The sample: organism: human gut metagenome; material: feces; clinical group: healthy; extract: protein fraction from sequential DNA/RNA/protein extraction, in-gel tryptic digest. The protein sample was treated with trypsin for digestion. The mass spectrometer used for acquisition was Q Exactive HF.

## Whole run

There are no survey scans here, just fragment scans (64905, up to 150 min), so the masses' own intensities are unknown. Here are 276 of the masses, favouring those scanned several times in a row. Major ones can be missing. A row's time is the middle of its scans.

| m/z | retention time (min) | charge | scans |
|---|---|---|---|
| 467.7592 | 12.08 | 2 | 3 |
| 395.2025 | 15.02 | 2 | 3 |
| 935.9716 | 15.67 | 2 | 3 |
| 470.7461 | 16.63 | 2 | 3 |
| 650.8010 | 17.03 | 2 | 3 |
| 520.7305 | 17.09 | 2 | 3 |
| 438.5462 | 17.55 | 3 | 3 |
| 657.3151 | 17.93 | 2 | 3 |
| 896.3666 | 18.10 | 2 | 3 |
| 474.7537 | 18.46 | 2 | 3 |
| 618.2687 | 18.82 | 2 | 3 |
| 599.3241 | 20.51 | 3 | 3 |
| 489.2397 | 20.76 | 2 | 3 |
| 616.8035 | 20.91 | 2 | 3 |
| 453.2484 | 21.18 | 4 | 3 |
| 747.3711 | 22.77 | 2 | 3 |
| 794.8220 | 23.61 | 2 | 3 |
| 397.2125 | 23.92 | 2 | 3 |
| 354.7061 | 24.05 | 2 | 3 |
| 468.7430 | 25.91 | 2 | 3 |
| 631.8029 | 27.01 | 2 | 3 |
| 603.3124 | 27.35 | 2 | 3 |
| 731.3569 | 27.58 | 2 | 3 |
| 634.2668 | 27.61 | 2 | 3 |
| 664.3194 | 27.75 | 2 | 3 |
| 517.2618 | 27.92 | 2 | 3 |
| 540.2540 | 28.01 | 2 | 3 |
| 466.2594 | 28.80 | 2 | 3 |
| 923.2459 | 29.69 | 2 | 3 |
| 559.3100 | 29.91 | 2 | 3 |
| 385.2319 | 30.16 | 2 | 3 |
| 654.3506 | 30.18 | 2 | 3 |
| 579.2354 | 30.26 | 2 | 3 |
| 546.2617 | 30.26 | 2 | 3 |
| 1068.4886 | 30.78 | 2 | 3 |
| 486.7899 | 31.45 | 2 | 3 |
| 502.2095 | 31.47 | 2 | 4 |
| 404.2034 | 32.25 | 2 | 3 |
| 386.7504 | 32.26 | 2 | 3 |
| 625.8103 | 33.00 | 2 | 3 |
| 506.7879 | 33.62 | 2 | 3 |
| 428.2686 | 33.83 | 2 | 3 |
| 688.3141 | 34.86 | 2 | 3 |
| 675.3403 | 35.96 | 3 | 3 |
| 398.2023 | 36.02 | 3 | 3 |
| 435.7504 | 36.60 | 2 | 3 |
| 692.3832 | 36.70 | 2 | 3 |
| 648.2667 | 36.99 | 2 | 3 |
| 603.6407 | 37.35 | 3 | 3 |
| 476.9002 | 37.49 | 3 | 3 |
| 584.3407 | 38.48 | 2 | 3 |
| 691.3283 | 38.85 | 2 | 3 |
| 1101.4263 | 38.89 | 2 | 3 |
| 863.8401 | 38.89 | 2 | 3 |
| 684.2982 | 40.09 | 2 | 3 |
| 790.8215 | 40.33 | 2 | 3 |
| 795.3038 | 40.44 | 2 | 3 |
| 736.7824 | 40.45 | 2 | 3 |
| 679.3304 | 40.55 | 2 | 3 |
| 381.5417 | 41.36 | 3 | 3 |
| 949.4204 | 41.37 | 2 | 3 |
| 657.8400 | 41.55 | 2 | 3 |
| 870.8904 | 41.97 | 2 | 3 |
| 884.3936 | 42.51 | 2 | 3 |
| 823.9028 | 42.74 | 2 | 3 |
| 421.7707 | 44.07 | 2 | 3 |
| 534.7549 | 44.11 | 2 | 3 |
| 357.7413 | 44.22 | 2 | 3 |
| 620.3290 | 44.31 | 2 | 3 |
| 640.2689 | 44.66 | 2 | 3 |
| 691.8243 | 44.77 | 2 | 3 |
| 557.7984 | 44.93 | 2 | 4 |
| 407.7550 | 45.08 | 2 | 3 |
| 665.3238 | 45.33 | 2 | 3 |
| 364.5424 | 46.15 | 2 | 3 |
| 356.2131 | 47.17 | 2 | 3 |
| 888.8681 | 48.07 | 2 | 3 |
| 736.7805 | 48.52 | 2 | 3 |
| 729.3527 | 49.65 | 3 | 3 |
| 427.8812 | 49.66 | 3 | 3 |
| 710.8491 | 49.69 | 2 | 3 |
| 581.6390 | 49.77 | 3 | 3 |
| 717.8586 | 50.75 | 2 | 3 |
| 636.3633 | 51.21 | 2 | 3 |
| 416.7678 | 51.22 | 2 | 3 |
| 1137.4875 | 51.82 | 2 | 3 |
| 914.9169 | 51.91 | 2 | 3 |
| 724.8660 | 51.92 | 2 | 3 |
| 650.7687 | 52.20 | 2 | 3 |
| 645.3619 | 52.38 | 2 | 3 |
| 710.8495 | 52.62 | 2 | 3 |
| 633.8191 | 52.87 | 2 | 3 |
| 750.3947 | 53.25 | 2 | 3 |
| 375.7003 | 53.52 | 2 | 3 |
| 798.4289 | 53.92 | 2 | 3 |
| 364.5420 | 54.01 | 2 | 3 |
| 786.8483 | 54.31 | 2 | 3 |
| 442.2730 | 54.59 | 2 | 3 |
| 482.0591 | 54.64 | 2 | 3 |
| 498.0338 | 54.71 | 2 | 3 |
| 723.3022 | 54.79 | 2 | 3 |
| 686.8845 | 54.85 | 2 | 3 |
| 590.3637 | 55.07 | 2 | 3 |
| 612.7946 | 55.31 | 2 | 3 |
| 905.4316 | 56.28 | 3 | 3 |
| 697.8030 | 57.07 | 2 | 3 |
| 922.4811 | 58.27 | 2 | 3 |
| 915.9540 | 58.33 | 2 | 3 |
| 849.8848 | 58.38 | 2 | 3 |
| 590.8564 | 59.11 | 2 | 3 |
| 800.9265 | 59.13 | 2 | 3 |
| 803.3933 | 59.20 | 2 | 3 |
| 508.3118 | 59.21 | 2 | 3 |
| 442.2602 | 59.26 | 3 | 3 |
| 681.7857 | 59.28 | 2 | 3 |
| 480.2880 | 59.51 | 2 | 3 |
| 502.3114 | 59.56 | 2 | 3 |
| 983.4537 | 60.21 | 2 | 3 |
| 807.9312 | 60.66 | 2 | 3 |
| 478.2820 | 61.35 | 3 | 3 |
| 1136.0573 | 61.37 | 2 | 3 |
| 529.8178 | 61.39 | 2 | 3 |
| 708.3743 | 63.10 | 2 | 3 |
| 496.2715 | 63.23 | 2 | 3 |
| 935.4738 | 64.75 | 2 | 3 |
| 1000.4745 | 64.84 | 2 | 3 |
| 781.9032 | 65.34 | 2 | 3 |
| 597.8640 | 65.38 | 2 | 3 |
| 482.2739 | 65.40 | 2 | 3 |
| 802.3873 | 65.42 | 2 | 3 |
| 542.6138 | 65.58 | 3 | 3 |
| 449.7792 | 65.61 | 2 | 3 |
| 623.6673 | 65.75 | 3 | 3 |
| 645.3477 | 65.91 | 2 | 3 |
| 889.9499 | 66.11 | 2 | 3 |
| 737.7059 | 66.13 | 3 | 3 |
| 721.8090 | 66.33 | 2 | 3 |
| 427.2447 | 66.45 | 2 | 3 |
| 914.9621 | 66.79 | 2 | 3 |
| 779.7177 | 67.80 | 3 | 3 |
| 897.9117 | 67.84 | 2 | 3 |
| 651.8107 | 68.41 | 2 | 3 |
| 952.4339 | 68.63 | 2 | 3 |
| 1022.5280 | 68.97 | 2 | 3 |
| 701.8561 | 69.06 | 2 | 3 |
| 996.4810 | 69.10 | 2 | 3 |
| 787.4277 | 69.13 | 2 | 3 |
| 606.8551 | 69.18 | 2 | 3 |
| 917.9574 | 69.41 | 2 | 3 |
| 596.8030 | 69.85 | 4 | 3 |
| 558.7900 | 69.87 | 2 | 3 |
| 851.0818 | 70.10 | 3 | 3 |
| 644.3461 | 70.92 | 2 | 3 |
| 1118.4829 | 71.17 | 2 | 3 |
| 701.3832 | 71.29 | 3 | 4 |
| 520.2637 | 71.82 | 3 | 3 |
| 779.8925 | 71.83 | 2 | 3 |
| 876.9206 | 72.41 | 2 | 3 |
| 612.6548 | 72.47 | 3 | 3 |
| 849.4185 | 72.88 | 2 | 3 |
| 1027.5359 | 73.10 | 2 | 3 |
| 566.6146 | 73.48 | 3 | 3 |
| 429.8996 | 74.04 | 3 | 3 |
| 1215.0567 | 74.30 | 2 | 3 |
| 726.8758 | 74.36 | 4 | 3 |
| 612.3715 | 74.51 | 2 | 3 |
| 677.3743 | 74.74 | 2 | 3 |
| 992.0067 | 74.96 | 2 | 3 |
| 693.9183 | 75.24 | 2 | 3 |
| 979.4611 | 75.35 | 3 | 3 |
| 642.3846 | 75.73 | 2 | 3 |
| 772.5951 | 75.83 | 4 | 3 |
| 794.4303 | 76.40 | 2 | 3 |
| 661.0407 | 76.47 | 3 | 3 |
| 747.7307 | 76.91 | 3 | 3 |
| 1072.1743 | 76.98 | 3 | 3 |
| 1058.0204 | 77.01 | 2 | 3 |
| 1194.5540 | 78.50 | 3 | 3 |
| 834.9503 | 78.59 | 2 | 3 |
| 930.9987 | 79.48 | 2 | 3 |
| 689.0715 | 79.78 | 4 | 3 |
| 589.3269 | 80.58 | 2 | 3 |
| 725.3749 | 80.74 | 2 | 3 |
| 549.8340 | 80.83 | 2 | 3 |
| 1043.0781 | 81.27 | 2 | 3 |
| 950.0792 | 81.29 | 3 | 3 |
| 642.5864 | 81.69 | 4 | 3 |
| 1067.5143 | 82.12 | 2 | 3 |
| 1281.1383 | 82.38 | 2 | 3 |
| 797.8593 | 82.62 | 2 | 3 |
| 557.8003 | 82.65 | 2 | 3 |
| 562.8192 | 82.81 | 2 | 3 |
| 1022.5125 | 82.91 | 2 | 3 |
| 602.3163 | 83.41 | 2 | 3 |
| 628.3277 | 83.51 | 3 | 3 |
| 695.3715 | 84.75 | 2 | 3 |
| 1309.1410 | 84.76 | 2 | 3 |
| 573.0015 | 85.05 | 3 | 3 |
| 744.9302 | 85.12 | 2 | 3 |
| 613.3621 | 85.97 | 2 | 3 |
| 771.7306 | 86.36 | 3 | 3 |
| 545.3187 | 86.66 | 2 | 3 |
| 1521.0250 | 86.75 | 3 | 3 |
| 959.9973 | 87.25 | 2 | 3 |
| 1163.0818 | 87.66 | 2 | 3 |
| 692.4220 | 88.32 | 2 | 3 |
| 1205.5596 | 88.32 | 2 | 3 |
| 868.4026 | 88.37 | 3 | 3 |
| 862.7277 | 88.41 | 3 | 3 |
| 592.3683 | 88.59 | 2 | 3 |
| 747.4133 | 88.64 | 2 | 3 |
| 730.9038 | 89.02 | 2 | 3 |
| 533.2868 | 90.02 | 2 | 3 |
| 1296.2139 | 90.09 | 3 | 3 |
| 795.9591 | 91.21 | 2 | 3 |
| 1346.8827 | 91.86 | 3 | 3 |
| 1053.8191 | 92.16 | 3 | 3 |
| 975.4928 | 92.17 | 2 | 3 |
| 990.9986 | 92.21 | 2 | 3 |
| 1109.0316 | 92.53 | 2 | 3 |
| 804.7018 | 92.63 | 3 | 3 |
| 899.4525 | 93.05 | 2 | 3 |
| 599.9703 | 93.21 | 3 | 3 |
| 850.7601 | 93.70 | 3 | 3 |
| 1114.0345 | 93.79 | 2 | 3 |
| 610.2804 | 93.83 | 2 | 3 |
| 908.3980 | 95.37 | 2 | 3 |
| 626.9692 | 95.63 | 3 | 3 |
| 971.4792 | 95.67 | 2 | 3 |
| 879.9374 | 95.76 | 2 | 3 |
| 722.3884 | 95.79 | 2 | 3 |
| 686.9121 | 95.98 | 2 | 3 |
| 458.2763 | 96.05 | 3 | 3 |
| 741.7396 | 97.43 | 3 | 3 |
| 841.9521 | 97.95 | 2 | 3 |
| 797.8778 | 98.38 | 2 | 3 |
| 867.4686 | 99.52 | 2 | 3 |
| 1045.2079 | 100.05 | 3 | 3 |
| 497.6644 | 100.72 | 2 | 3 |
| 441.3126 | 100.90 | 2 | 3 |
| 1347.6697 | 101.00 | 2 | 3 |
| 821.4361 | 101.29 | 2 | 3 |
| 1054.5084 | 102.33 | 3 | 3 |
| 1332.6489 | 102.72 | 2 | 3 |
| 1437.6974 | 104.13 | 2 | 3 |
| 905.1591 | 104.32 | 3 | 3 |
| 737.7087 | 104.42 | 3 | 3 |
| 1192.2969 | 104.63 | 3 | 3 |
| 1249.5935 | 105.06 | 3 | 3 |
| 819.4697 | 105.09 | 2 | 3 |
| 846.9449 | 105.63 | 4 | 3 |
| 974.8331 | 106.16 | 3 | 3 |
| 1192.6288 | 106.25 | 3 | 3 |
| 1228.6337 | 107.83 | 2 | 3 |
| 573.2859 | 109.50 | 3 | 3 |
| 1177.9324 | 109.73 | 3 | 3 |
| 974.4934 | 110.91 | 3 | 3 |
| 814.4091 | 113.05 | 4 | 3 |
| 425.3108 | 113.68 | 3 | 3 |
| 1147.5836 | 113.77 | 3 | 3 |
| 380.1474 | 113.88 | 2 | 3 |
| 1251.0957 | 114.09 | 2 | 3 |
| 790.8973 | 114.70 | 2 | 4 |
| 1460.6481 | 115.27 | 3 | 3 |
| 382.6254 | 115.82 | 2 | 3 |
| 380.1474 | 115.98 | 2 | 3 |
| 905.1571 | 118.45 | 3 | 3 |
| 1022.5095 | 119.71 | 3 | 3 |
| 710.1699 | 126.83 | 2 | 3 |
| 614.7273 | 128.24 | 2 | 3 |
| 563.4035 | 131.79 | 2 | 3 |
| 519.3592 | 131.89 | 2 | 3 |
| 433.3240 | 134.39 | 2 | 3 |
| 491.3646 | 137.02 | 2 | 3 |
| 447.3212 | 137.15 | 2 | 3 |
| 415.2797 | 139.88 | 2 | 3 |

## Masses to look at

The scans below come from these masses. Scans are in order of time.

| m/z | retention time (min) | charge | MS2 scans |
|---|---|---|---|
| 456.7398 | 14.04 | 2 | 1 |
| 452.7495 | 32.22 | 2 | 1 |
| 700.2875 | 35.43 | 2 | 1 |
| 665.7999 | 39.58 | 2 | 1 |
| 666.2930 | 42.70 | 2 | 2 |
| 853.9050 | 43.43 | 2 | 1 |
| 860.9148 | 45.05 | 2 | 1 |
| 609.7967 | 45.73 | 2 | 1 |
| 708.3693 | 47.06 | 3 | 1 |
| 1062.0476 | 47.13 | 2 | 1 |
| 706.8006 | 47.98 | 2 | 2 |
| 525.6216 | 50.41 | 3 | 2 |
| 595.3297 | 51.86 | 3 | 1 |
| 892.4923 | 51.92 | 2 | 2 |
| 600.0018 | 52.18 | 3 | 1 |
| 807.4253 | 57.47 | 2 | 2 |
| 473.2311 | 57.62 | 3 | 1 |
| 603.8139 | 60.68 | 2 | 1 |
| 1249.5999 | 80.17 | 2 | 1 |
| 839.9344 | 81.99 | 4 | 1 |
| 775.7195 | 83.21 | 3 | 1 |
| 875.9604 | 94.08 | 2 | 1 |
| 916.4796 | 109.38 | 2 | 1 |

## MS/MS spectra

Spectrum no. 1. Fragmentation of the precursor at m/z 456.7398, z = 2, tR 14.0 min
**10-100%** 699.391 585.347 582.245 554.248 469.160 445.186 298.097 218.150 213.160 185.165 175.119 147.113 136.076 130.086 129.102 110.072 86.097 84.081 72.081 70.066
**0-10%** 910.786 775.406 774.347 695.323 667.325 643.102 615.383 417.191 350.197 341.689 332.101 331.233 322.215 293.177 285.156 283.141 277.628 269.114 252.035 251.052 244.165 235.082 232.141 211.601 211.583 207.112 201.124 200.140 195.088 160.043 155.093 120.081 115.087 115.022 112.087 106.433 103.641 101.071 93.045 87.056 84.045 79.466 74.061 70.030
Assignments: y_1 +K (147.11), y_2 +A (218.15), y_3 +I (331.23), y_6 +GNI (615.38), y_7 +C(cam) (775.41), b_2 +HC(cam) (298.10), b_4 +GN (469.16), b_4++ (235.08), b_5 +I (582.25), b_6 +I (695.32), y_1-H2O (129.10), y_1-NH3 (130.09), y_2-H2O (200.14), y_2-NH3 (201.12), a_5 (554.25), int GNI (285.16), int C(cam)GN (332.10), int C(cam)GNI (445.19), immonium K-NH3 (84.08), immonium L/I (86.10), immonium N (87.06), immonium H (110.07)
Proposed sequence: HC(cam)GNIIAK
Confidence: 99%

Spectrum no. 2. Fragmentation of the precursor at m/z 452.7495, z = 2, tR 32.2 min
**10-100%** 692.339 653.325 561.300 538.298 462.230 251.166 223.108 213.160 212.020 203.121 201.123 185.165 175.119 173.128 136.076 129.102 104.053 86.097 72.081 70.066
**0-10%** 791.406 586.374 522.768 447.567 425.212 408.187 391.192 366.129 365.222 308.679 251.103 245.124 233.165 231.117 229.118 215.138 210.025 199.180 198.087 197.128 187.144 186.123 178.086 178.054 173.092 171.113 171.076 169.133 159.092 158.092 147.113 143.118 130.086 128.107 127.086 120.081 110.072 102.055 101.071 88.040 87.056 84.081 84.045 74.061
Assignments: y_1 +R (175.12), y_3 +TD (391.19), y_4 +A (462.23), y_5 +V (561.30), y_6 +M (692.34), y_7 +V (791.41), b_2 +LV (213.16), y_1-NH3 (158.09), y_4-NH3++ (223.11), a_2 (185.17), int VA-CO (143.12), int VA (171.11), int AT (173.09), int VM-CO (203.12), int VM (231.12), immonium V (72.08), immonium T (74.06), immonium L/I (86.10), immonium D (88.04), immonium M (104.05)
Proposed sequence: LVMVATDR
Confidence: 99%

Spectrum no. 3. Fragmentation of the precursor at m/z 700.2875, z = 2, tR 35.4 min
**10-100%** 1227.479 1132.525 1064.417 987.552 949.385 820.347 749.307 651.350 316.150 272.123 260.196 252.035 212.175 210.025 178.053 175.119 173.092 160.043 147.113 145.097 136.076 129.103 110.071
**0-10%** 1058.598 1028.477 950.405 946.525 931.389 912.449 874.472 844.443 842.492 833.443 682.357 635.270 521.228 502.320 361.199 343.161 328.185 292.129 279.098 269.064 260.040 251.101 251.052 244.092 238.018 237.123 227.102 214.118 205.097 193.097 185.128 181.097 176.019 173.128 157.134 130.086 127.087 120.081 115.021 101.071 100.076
Assignments: y_1 +R (175.12), y_2 +W (361.20), y_3 +C(cam) (521.23), y_4 +N (635.27), y_5 +N (749.31), y_6 +A (820.35), y_7 +E (949.39), y_8 +D (1064.42), y_9 +Y (1227.48), b_2 +AT (173.09), y_7-H2O (931.39), a_2 (145.10), immonium Y (136.08)
Proposed sequence: ATYDEANNC(cam)WR
Confidence: 99%

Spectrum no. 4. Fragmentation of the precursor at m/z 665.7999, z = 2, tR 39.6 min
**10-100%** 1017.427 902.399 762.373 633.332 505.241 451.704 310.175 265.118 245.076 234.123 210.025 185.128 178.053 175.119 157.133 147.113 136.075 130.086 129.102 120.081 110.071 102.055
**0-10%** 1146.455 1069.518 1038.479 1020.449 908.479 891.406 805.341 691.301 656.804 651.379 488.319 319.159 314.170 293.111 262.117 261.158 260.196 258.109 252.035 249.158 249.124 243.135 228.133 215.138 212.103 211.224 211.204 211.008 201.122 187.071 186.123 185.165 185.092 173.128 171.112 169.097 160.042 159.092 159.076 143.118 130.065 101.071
Assignments: y_1 +K (147.11), y_3 +GD (319.16), y_4 +W (505.24), y_6 +GE (691.30), y_7 +N (805.34), y_8 +P (902.40), y_8++ (451.70), y_9 +D (1017.43), y_10 +E (1146.46), b_2 +AL (185.13), b_3 +E (314.17), y_1-H2O (129.10), y_1-NH3 (130.09), a_2 (157.13), int GE-CO (159.08), int GE (187.07), int PN (212.10), int LE-CO (215.14), int LE (243.14), int ED (245.08), immonium E (102.06), immonium W (159.09)
Proposed sequence: ALEDPNGEWGDK
Confidence: 99%

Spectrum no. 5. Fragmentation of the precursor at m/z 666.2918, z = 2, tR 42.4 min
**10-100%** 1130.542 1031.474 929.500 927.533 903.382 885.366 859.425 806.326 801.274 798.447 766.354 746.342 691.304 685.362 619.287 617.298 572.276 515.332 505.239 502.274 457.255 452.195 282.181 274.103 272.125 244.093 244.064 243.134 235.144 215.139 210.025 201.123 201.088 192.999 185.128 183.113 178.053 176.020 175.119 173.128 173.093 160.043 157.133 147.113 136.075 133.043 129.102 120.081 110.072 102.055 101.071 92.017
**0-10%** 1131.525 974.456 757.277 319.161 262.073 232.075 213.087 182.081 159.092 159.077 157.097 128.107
Against scan 4, the neutral mass is about 0.98 Da heavier. Shared peaks include scan 4's b_2, y_1, y_3, y_4 and y_6. Shifted by that mass, divided by the ion's charge: scan 4's y_7 to 806.33, y_8 to 903.38, y_8++ to 452.20.
Assignments: y_1 +K (147.11), y_3 +GD (319.16), y_4 +W (505.24), y_6 +GE (691.30), y_7 +N(deam) (806.33), y_8 +P (903.38), y_8++ (452.20), b_2 +AL (185.13), y_1-H2O (129.10), y_8-H2O (885.37), a_2 (157.13), immonium E (102.06), immonium W (159.09)
Proposed sequence: ALEDPN(deam)GEWGDK
Confidence: 99%

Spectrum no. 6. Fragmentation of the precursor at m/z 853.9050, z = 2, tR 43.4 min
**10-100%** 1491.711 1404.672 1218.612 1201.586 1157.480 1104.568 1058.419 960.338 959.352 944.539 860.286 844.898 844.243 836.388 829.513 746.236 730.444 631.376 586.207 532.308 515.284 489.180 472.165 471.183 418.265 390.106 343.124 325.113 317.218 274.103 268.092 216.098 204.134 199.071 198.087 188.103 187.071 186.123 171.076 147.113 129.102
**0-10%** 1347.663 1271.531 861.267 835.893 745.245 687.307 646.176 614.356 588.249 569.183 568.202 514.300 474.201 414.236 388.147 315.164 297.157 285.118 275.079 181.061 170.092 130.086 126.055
Assignments: y_1 +K (147.11), y_2 +G (204.13), y_3 +L (317.22), y_4 +T (418.27), y_5 +N (532.31), y_6 +V (631.38), y_7 +V (730.44), y_8 +V (829.51), y_9 +D (944.54), y_10 +C(cam) (1104.57), y_11 +N (1218.61), y_12 +E (1347.66), y_13 +G (1404.67), y_14 +S (1491.71), b_2 +QS (216.10), y_1-H2O (129.10), y_1-NH3 (130.09), y_2-H2O (186.12), y_5-H2O (514.30), y_5-NH3 (515.28), y_6-NH3 (614.36), y_11-NH3 (1201.59), b_2-H2O (198.09), b_2-NH3 (199.07), b_3-H2O (285.12), b_4-NH3 (343.12), b_5-H2O (471.18), b_5-NH3 (472.17), b_6-NH3 (586.21), b_7-NH3 (746.24), b_8-H2O (860.29), b_8-NH3 (861.27), b_9-H2O (959.35), b_9-NH3 (960.34), b_10-H2O (1058.42), b_11-H2O (1157.48), b_12-H2O (1271.53), a_2 (188.10), p-H2O++ (844.90), int GE (187.07), int SGE (274.10), int NC(cam) (275.08), int VNT-H2O (297.16), int VNT (315.16), int SGEN (388.15), int NC(cam)D (390.11), int VVNT (414.24), int C(cam)DVV (474.20)
Proposed sequence: QSSGENC(cam)DVVVNTLGK
Confidence: 99%

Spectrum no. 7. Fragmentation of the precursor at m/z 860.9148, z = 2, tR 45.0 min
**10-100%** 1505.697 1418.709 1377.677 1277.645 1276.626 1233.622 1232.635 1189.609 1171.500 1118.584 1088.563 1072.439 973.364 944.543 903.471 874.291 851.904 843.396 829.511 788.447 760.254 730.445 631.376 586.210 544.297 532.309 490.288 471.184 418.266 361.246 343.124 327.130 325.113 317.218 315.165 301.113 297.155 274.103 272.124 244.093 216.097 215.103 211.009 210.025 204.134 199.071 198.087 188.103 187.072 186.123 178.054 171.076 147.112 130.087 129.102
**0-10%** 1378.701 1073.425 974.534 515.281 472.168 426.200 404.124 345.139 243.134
Relative to scan 6, this peptide measures about 14.02 Da heavier. The peaks in common include scan 6's y_2, y_3, y_4, y_5, y_6, y_7, y_8 and y_9. Shifted by that mass: scan 6's y_10 to 1118.58, y_11 to 1232.64, y_13 to 1418.71.
Assignments: y_1 +K (147.11), y_2 +G (204.13), y_3 +L (317.22), y_4 +T (418.27), y_5 +N (532.31), y_6 +V (631.38), y_7 +V (730.45), y_8 +V (829.51), y_9 +D (944.54), y_10 +C(pam) (1118.58), y_11 +N (1232.64), y_13 +GE (1418.71), b_2 +QS (216.10), y_1-H2O (129.10), y_1-NH3 (130.09), y_2-H2O (186.12), y_5-NH3 (515.28), b_2-H2O (198.09), b_2-NH3 (199.07), b_4-NH3 (343.12), b_5-H2O (471.18), b_5-NH3 (472.17), b_6-NH3 (586.21), b_7-NH3 (760.25), b_8-H2O (874.29), b_9-H2O (973.36), b_10-H2O (1072.44), b_10-NH3 (1073.43), b_11-H2O (1171.50), a_2 (188.10), p-H2O++ (851.90), int GE (187.07), int DV (215.10), int EN (244.09), int SGE (274.10), int VNT-H2O (297.16), int GEN (301.11), int VNT (315.17), int NC(pam)D (404.12)
Proposed sequence: QSSGENC(pam)DVVVNTLGK
Confidence: 90%

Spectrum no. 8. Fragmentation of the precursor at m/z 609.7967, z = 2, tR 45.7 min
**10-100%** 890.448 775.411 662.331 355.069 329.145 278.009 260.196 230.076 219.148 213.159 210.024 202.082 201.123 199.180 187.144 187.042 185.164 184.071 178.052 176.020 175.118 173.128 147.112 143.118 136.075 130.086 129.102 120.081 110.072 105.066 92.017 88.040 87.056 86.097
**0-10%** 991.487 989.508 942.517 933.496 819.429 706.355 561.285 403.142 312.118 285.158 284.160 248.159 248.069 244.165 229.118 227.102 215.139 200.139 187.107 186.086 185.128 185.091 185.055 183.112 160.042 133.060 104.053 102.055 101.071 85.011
Assignments: y_1 +K (147.11), y_2 +L (260.20), y_5 +ADD (561.29), y_6 +T (662.33), y_7 +L (775.41), y_8 +D (890.45), y_9 +V (989.51), b_2 +ND (230.08), b_3 +V (329.15), y_1-H2O (129.10), y_1-NH3 (130.09), b_3-NH3 (312.12), a_1 (87.06), a_2 (202.08), int TADD (403.14), immonium L/I (86.10), immonium D (88.04)
Proposed sequence: NDVDLTADDLK
Confidence: 99%

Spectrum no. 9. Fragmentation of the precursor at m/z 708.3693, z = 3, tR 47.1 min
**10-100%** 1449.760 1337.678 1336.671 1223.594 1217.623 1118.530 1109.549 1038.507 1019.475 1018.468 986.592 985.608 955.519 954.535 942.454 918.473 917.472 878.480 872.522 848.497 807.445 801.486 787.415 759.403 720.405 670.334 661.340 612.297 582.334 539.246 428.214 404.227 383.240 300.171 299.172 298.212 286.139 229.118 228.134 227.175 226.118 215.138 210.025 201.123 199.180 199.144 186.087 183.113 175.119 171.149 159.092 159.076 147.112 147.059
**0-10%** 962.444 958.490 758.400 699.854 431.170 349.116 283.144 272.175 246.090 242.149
Assignments: y_1 +K (147.11), y_3 +HV (383.24), y_5 +AQ (582.33), y_7 +PQ (807.45), y_7++ (404.23), y_8 +A (878.48), y_9 +C(cam) (1038.51), y_10 +A (1109.55), y_11 +N (1223.59), y_11++ (612.30), y_12 +L (1336.67), y_13 +L (1449.76), b_2 +VE (229.12), b_3 +G (286.14), b_8 (787.42), a_2 (201.12), int NA (186.09), int LL-CO (199.18), int TL (215.14), int PQ (226.12), int LL (227.18), int LN (228.13), int LNA (299.17), int PQAQHV (661.34), y_12 iso1 (1337.68)
Proposed sequence: VEGSSTLLLNAC(cam)APQAQHVK
Confidence: 99%

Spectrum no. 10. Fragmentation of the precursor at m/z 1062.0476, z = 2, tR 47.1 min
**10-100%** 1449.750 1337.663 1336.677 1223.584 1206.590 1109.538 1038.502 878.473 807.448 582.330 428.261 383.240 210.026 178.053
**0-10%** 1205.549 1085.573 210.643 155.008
The same neutral mass as scan 9, at another charge and at about the same time. The peaks in common include that scan's y_5, y_7, y_8, y_9, y_10, y_11, y_12 and y_13.
Assignments: y_3 +HVK (383.24), y_5 +AQ (582.33), y_7 +PQ (807.45), y_8 +A (878.47), y_9 +C(cam) (1038.50), y_10 +A (1109.54), y_11 +N (1223.58), y_12 +L (1336.68), y_13 +L (1449.75), b_11 (1085.57)
Proposed sequence: VEGSSTLLLNAC(cam)APQAQHVK
Confidence: 90%

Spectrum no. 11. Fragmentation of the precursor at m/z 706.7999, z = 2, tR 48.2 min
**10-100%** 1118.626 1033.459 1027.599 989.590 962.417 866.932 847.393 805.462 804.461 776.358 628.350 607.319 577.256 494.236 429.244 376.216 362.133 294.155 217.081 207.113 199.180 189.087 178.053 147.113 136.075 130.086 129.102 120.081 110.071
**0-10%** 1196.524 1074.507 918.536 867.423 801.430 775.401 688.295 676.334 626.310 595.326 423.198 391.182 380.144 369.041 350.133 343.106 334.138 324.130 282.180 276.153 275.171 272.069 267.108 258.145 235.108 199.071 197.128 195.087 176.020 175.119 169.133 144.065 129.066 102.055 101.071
Assignments: y_1 +K (147.11), y_2 +E (276.15), y_3 +D (391.18), y_4 +W (577.26), y_6 +AQ (776.36), y_7 +A (847.39), y_8 +D (962.42), y_9 +A (1033.46), y_10 +Y (1196.52), b_2 +DT (217.08), b_3 +Y (380.14), y_1-H2O (129.10), y_1-NH3 (130.09), y_2-H2O (258.15), y_5-NH3 (688.30), b_2-H2O (199.07), b_3-H2O (362.13), a_2 (189.09), int YAD (350.13), immonium Q (101.07), immonium E (102.06), immonium Y (136.08)
Proposed sequence: DTYADAAQWDEK
Confidence: 99%

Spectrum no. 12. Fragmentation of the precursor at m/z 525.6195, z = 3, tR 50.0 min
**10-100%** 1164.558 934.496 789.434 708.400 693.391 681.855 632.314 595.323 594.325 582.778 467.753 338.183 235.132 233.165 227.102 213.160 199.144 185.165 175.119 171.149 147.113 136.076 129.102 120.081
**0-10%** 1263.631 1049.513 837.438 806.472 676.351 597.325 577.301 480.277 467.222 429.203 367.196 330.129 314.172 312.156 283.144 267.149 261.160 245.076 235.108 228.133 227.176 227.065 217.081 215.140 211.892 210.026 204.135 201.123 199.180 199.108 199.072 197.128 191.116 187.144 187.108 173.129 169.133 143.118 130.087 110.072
Assignments: y_1 +R (175.12), y_2 +Y (338.18), y_3 +E (467.22), y_4 +K (595.32), y_5 +L (708.40), y_6 +E (837.44), y_7 +P (934.50), y_7++ (467.75), y_8 +D (1049.51), y_9 +D (1164.56), y_9++ (582.78), y_10 +V (1263.63), y_10++ (632.31), y_11++ +V (681.86), b_2 +VI (213.16), y_4-H2O (577.30), a_2 (185.17), int VV-CO (171.15), int PE-CO (199.11), int VV (199.14), int PE (227.10), int VVD (314.17), int VDD (330.13), int PELKE (597.33), immonium Y (136.08)
Proposed sequence: VIVVDDPELKEYR
Confidence: 99%

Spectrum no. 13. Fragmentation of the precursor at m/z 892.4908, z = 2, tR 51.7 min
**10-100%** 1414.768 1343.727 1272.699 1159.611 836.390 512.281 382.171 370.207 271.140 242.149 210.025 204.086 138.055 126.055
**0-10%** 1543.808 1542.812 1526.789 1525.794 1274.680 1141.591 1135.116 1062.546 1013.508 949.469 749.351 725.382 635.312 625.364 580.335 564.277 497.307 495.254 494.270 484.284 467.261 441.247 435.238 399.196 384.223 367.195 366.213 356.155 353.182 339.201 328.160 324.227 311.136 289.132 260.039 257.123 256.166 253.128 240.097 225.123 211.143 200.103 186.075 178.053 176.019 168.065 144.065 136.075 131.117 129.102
Assignments: y_3 +C(cam)KK (435.24), y_4 +E (564.28), y_5 +A (635.31), y_6 +N (749.35), y_7 +S (836.39), y_8 +L (949.47), y_9 +L (1062.55), y_10 +P (1159.61), y_11 +L (1272.70), y_12 +A (1343.73), y_13 +A (1414.77), y_14 +Q (1542.81), b_2 +LQ (242.15), b_3 +Q (370.21), b_4 +A (441.25), b_5 +A (512.28), b_6 +L (625.36), y_1-H2O (129.10), y_10-H2O (1141.59), y_14-NH3 (1525.79), b_2-NH3 (225.12), b_3-NH3 (353.18), b_5-H2O (494.27), b_5-NH3 (495.25), a_5 (484.28), int QA (200.10), int LP (211.14), int AAL (256.17), int QQ (257.12), int QAA (271.14), int C(cam)K (289.13), int LPL (324.23), int QQA (328.16), int QAAL (384.22), int QQAA (399.20), y_14-NH3 iso1 (1526.79), y_14 iso1 (1543.81)
Proposed sequence: LQQAALPLLSNAEC(cam)KK
Confidence: 99%

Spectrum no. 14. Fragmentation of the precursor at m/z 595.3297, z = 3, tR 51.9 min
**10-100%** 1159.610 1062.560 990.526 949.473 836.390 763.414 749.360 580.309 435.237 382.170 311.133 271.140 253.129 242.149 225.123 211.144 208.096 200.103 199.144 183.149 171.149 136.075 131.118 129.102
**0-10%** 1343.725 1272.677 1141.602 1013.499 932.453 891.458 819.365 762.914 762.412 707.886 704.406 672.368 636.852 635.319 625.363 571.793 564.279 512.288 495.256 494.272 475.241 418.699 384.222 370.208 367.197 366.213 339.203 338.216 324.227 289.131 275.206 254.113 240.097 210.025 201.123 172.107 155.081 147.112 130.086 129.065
The same neutral mass as scan 13, at another charge and at about the same time. Shared peaks include scan 13's y_4, y_5, y_6, y_7, y_8, y_9, y_10 and y_12.
Assignments: y_1 +K (147.11), y_2 +K (275.21), y_3 +C(cam) (435.24), y_4 +E (564.28), y_5 +A (635.32), y_6 +N (749.36), y_7 +S (836.39), y_7++ (418.70), y_8 +L (949.47), y_8++ (475.24), y_9 +L (1062.56), y_10 +P (1159.61), y_10++ (580.31), y_11++ +L (636.85), y_12 +A (1343.73), y_12++ (672.37), y_13++ +A (707.89), b_2 +LQ (242.15), b_3 +Q (370.21), b_6 +AAL (625.36), y_1-H2O (129.10), y_1-NH3 (130.09), y_7-NH3 (819.37), y_8-NH3 (932.45), y_10-H2O (1141.60), y_10-NH3++ (571.79), y_14-H2O++ (762.91), b_2-NH3 (225.12), b_5-H2O (494.27), b_5-NH3 (495.26), b_7-H2O (704.41), int QA-CO (172.11), int LP-CO (183.15), int QA (200.10), int LS (201.12), int LP (211.14), int QAA (271.14), int C(cam)K (289.13), int LPL (324.23), int QAAL (384.22)
Proposed sequence: LQQAALPLLSNAEC(cam)KK
Confidence: 99%

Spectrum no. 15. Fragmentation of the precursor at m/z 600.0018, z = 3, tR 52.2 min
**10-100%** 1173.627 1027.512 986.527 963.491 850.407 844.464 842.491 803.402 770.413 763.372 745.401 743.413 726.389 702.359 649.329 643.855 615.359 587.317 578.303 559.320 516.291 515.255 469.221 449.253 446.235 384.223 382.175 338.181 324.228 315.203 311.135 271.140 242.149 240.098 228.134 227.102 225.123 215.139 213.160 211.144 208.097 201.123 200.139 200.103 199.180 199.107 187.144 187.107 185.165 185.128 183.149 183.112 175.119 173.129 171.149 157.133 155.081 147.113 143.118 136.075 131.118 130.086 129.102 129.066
Compared with scan 14, this peptide measures about 14.02 Da heavier. Recurring here: scan 14's b_2 and y_1. Moved by the same mass: scan 14's y_3 to 449.25, y_5 to 649.33, y_6 to 763.37, y_7 to 850.41, y_8 to 963.49.
Assignments: y_1 +K (147.11), y_3 +C(cam)K(me) (449.25), y_5 +AE (649.33), y_6 +N (763.37), y_7 +S (850.41), y_8 +L (963.49), y_10 +PL (1173.63), y_10++ (587.32), y_11++ +L (643.86), b_2 +LQ (242.15), y_1-H2O (129.10), y_1-NH3 (130.09), y_14-NH3++ (770.41), b_2-NH3 (225.12), int QAA (271.14), int LPL (324.23), int QAAL (384.22)
Proposed sequence: LQQAALPLLSNAEC(cam)K(me)K
Confidence: 75%
Other candidates: LQQAALPLLSNAE(me)C(cam)KK (confidence 15%)
Same sequence; the site is what is uncertain.

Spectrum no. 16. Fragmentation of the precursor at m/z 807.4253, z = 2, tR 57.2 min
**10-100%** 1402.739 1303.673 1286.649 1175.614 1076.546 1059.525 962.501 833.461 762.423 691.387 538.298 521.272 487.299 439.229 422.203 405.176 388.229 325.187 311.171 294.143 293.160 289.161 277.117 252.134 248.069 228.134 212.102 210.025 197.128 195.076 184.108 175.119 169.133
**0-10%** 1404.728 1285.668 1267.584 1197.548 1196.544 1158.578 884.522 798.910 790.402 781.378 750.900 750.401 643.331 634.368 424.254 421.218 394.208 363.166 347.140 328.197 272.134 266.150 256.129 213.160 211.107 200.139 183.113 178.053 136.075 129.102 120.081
Assignments: y_1 +R (175.12), y_2 +N (289.16), y_3 +V (388.23), y_4 +V (487.30), y_5 +F (634.37), y_6 +G (691.39), y_7 +A (762.42), y_8 +A (833.46), y_9 +E (962.50), y_10 +N (1076.55), y_11 +V (1175.61), y_12 +Q (1303.67), y_13 +V (1402.74), y_14++ +P (750.40), b_2 +NP (212.10), b_3 +V (311.17), b_4 +Q (439.23), b_5 +V (538.30), b_7 +NE (781.38), y_2-NH3 (272.13), y_10-NH3 (1059.53), y_11-NH3 (1158.58), y_12-H2O (1285.67), y_12-NH3 (1286.65), y_12-H2O++ (643.33), b_2-NH3 (195.08), b_3-H2O (293.16), b_3-NH3 (294.14), b_4-H2O (421.22), b_4-NH3 (422.20), b_5-NH3 (521.27), a_2 (184.11), p-NH3++ (798.91), int PV-CO (169.13), int PV (197.13), int VQ-CO (200.14), int VQ (228.13), int PVQ (325.19), int PVQV (424.25), immonium F (120.08), y_14++ iso1 (750.90)
Proposed sequence: NPVQVNEAAGFVVNR
Confidence: 99%

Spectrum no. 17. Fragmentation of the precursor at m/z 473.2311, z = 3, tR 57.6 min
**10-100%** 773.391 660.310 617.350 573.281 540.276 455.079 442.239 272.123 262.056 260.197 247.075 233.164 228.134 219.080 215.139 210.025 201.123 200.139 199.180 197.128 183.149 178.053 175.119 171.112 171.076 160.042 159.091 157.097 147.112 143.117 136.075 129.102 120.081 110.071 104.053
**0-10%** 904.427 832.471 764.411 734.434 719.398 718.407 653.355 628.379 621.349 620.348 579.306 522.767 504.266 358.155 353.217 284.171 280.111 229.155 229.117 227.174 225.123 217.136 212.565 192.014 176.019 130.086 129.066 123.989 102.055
Assignments: y_1 +K (147.11), y_2 +H (284.17), y_4 +SA (442.24), y_5 +M (573.28), y_6 +S (660.31), y_7 +L (773.39), y_8 +M (904.43), y_1-H2O (129.10), y_1-NH3 (130.09), b_2-H2O (225.12), a_1 (102.06), a_2 (215.14), int GVD (272.12), immonium M (104.05), immonium H (110.07)
Proposed sequence: ELGVDMLSMSAHK
Confidence: 99%

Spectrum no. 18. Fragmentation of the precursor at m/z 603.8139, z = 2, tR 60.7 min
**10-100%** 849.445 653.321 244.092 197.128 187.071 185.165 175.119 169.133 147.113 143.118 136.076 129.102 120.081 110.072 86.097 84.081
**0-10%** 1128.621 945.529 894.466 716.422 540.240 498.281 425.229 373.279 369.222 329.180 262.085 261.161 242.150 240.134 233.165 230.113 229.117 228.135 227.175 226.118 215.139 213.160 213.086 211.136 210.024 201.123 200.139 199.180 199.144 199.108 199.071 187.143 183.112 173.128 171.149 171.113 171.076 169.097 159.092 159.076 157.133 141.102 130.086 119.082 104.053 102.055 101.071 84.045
Assignments: -
Proposed sequence: none found

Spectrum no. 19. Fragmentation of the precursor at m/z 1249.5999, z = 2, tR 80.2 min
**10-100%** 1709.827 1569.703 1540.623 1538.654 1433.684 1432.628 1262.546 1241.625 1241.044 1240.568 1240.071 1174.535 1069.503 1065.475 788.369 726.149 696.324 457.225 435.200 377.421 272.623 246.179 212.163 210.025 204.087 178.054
Assignments: y_4 (435.20), y_7 +PQQ (788.37), y_11 (1262.55), y_13 +GI (1432.63), y_14 +H (1569.70), b_4 (457.23), b_16 (1709.83), y_20-H2O++ (1069.50), p-NH3++ (1240.57)
Proposed sequence: EIVDISGLTHGIGWC(cam)APQQGAC(cam)K picked at isotope +1
Confidence: 90%

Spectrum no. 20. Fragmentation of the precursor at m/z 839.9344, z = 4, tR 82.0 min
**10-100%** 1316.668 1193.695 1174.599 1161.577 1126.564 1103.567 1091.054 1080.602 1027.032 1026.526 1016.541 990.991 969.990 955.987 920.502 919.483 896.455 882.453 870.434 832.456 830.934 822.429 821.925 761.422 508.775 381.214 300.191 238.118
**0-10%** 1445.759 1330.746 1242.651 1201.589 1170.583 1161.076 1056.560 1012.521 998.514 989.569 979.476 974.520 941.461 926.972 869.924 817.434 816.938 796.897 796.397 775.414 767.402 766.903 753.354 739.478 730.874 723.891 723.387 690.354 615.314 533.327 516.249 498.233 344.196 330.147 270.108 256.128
Assignments: b_3 +TVV (300.19), b_7 (739.48), b_10 +PED (1080.60), b_11 +I (1193.70), b_12 +H (1330.75), b_13 +D (1445.76), b_13++ (723.39), b_14++ +S (766.90), b_15++ +Q (830.93), b_16++ +M (896.46), b_17++ +F (969.99), b_18++ +I (1026.53), b_19++ +E (1091.05), b_20++ +A (1126.56), b_15-H2O++ (821.93), b_15-NH3++ (822.43), b_21-H2O++ (1161.08), b_21-NH3++ (1161.58), int ASP-H2O (238.12), int ASP (256.13), int RPED (498.23), b_14++ iso1 (767.40), b_18++ iso1 (1027.03)
Proposed sequence: TVVLGIRPEDIHDSQMFIEASPSAPM(ox)SSVVK
Confidence: 90%

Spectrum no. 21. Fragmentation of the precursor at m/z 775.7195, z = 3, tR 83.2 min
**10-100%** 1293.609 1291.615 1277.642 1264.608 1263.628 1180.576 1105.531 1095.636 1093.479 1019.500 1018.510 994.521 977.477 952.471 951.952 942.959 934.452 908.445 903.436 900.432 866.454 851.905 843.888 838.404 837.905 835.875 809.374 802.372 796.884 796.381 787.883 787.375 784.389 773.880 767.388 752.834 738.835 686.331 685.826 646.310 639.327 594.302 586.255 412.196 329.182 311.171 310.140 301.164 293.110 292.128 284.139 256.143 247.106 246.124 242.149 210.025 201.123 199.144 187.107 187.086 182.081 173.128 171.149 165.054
Assignments: y_1 +Y (182.08), y_2 +Q (310.14), b_2 +VV (199.14), b_8 (784.39), b_10 +PH (1018.51), b_11 +S (1105.53), b_12 +W (1291.62), b_12++ (646.31), b_14++ +PW (787.88), b_15++ +Q (851.91), b_16++ +I (908.45), b_17++ +S (951.95), y_2-H2O (292.13), y_2-NH3 (293.11), b_13-H2O++ (685.83), b_13-NH3++ (686.33), b_17-H2O++ (942.96), a_2 (171.15), a_12 (1263.63), int QIS-H2O (311.17), int QIS (329.18), int PWQ (412.20)
Proposed sequence: VVGGEDARPHSWPWQISLQY
Confidence: 99%

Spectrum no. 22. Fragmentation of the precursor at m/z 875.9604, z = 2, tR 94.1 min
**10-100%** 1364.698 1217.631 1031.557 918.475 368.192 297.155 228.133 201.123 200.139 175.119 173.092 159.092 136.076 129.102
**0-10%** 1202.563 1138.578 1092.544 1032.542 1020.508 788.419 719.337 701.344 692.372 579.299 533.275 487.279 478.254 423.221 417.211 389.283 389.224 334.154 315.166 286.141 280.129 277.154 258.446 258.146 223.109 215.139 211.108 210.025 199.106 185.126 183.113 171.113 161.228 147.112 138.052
Assignments: y_1 +K (147.11), y_4 +TTE (478.25), y_5 +T (579.30), y_6 +L (692.37), y_8 +PE (918.48), y_9 +I (1031.56), y_10 +W (1217.63), y_11 +F (1364.70), b_2 +NL (228.13), b_3 +S (315.17), b_5 +AF (533.28), b_6 +W (719.34), y_1-H2O (129.10), y_2-H2O (258.15), b_2-NH3 (211.11), b_3-H2O (297.16), b_4-H2O (368.19), b_6-H2O (701.34), a_2 (200.14), int LS-H2O (183.11), int LS (201.12), int LT (215.14), int FW (334.15), immonium W (159.09)
Proposed sequence: NLSAFWIPELTTTEK picked at isotope +1
Confidence: 99%

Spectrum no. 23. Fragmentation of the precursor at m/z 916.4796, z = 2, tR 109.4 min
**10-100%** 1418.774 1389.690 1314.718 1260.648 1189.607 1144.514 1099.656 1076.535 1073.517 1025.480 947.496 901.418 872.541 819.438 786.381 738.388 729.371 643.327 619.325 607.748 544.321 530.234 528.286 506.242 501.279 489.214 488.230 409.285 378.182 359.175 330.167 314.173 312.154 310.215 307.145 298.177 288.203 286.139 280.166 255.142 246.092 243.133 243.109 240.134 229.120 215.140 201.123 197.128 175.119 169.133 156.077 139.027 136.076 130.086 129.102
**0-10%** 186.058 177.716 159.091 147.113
Assignments: y_1 +K (147.11), y_2 +C(cam) (307.15), y_3 +A (378.18), y_4 +Q (506.24), y_5 +I (619.33), y_7 +SL (819.44), y_8 +Q (947.50), y_9 +E (1076.54), y_10 +I (1189.61), y_11 +A (1260.65), y_12 +E (1389.69), b_3 +DTL (330.17), b_6 +LEA (643.33), y_1-H2O (129.10), y_1-NH3 (130.09), y_4-H2O (488.23), y_4-NH3 (489.21), b_3-H2O (312.15), b_7-H2O (738.39), int LEA (314.17)
Proposed sequence: DTLLEAIEQSLIQAC(cam)K
Confidence: 99%

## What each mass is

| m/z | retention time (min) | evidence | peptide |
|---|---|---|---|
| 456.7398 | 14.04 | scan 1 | HC(cam)GNIIAK |
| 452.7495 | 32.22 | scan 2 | LVMVATDR |
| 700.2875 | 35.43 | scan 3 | ATYDEANNC(cam)WR |
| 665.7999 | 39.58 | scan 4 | ALEDPNGEWGDK |
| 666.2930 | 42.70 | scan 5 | ALEDPN(deam)GEWGDK |
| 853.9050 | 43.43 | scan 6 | QSSGENC(cam)DVVVNTLGK |
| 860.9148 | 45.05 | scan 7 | QSSGENC(pam)DVVVNTLGK |
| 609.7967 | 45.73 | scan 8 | NDVDLTADDLK |
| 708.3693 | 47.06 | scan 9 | VEGSSTLLLNAC(cam)APQAQHVK |
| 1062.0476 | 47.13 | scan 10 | VEGSSTLLLNAC(cam)APQAQHVK |
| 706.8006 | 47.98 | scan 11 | DTYADAAQWDEK |
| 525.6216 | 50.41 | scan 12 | VIVVDDPELKEYR |
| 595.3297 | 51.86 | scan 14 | LQQAALPLLSNAEC(cam)KK |
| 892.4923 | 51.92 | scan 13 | LQQAALPLLSNAEC(cam)KK |
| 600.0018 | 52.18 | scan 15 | LQQAALPLLSNAEC(cam)K(me)K (site uncertain) |
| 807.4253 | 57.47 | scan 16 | NPVQVNEAAGFVVNR |
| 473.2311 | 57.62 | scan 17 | ELGVDMLSMSAHK |
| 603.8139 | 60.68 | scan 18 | unknown |
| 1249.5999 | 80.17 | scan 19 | EIVDISGLTHGIGWC(cam)APQQGAC(cam)K picked at isotope +1 |
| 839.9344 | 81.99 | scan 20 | TVVLGIRPEDIHDSQMFIEASPSAPM(ox)SSVVK |
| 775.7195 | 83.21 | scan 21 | VVGGEDARPHSWPWQISLQY |
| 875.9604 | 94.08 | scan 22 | NLSAFWIPELTTTEK picked at isotope +1 |
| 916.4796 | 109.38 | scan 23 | DTLLEAIEQSLIQAC(cam)K |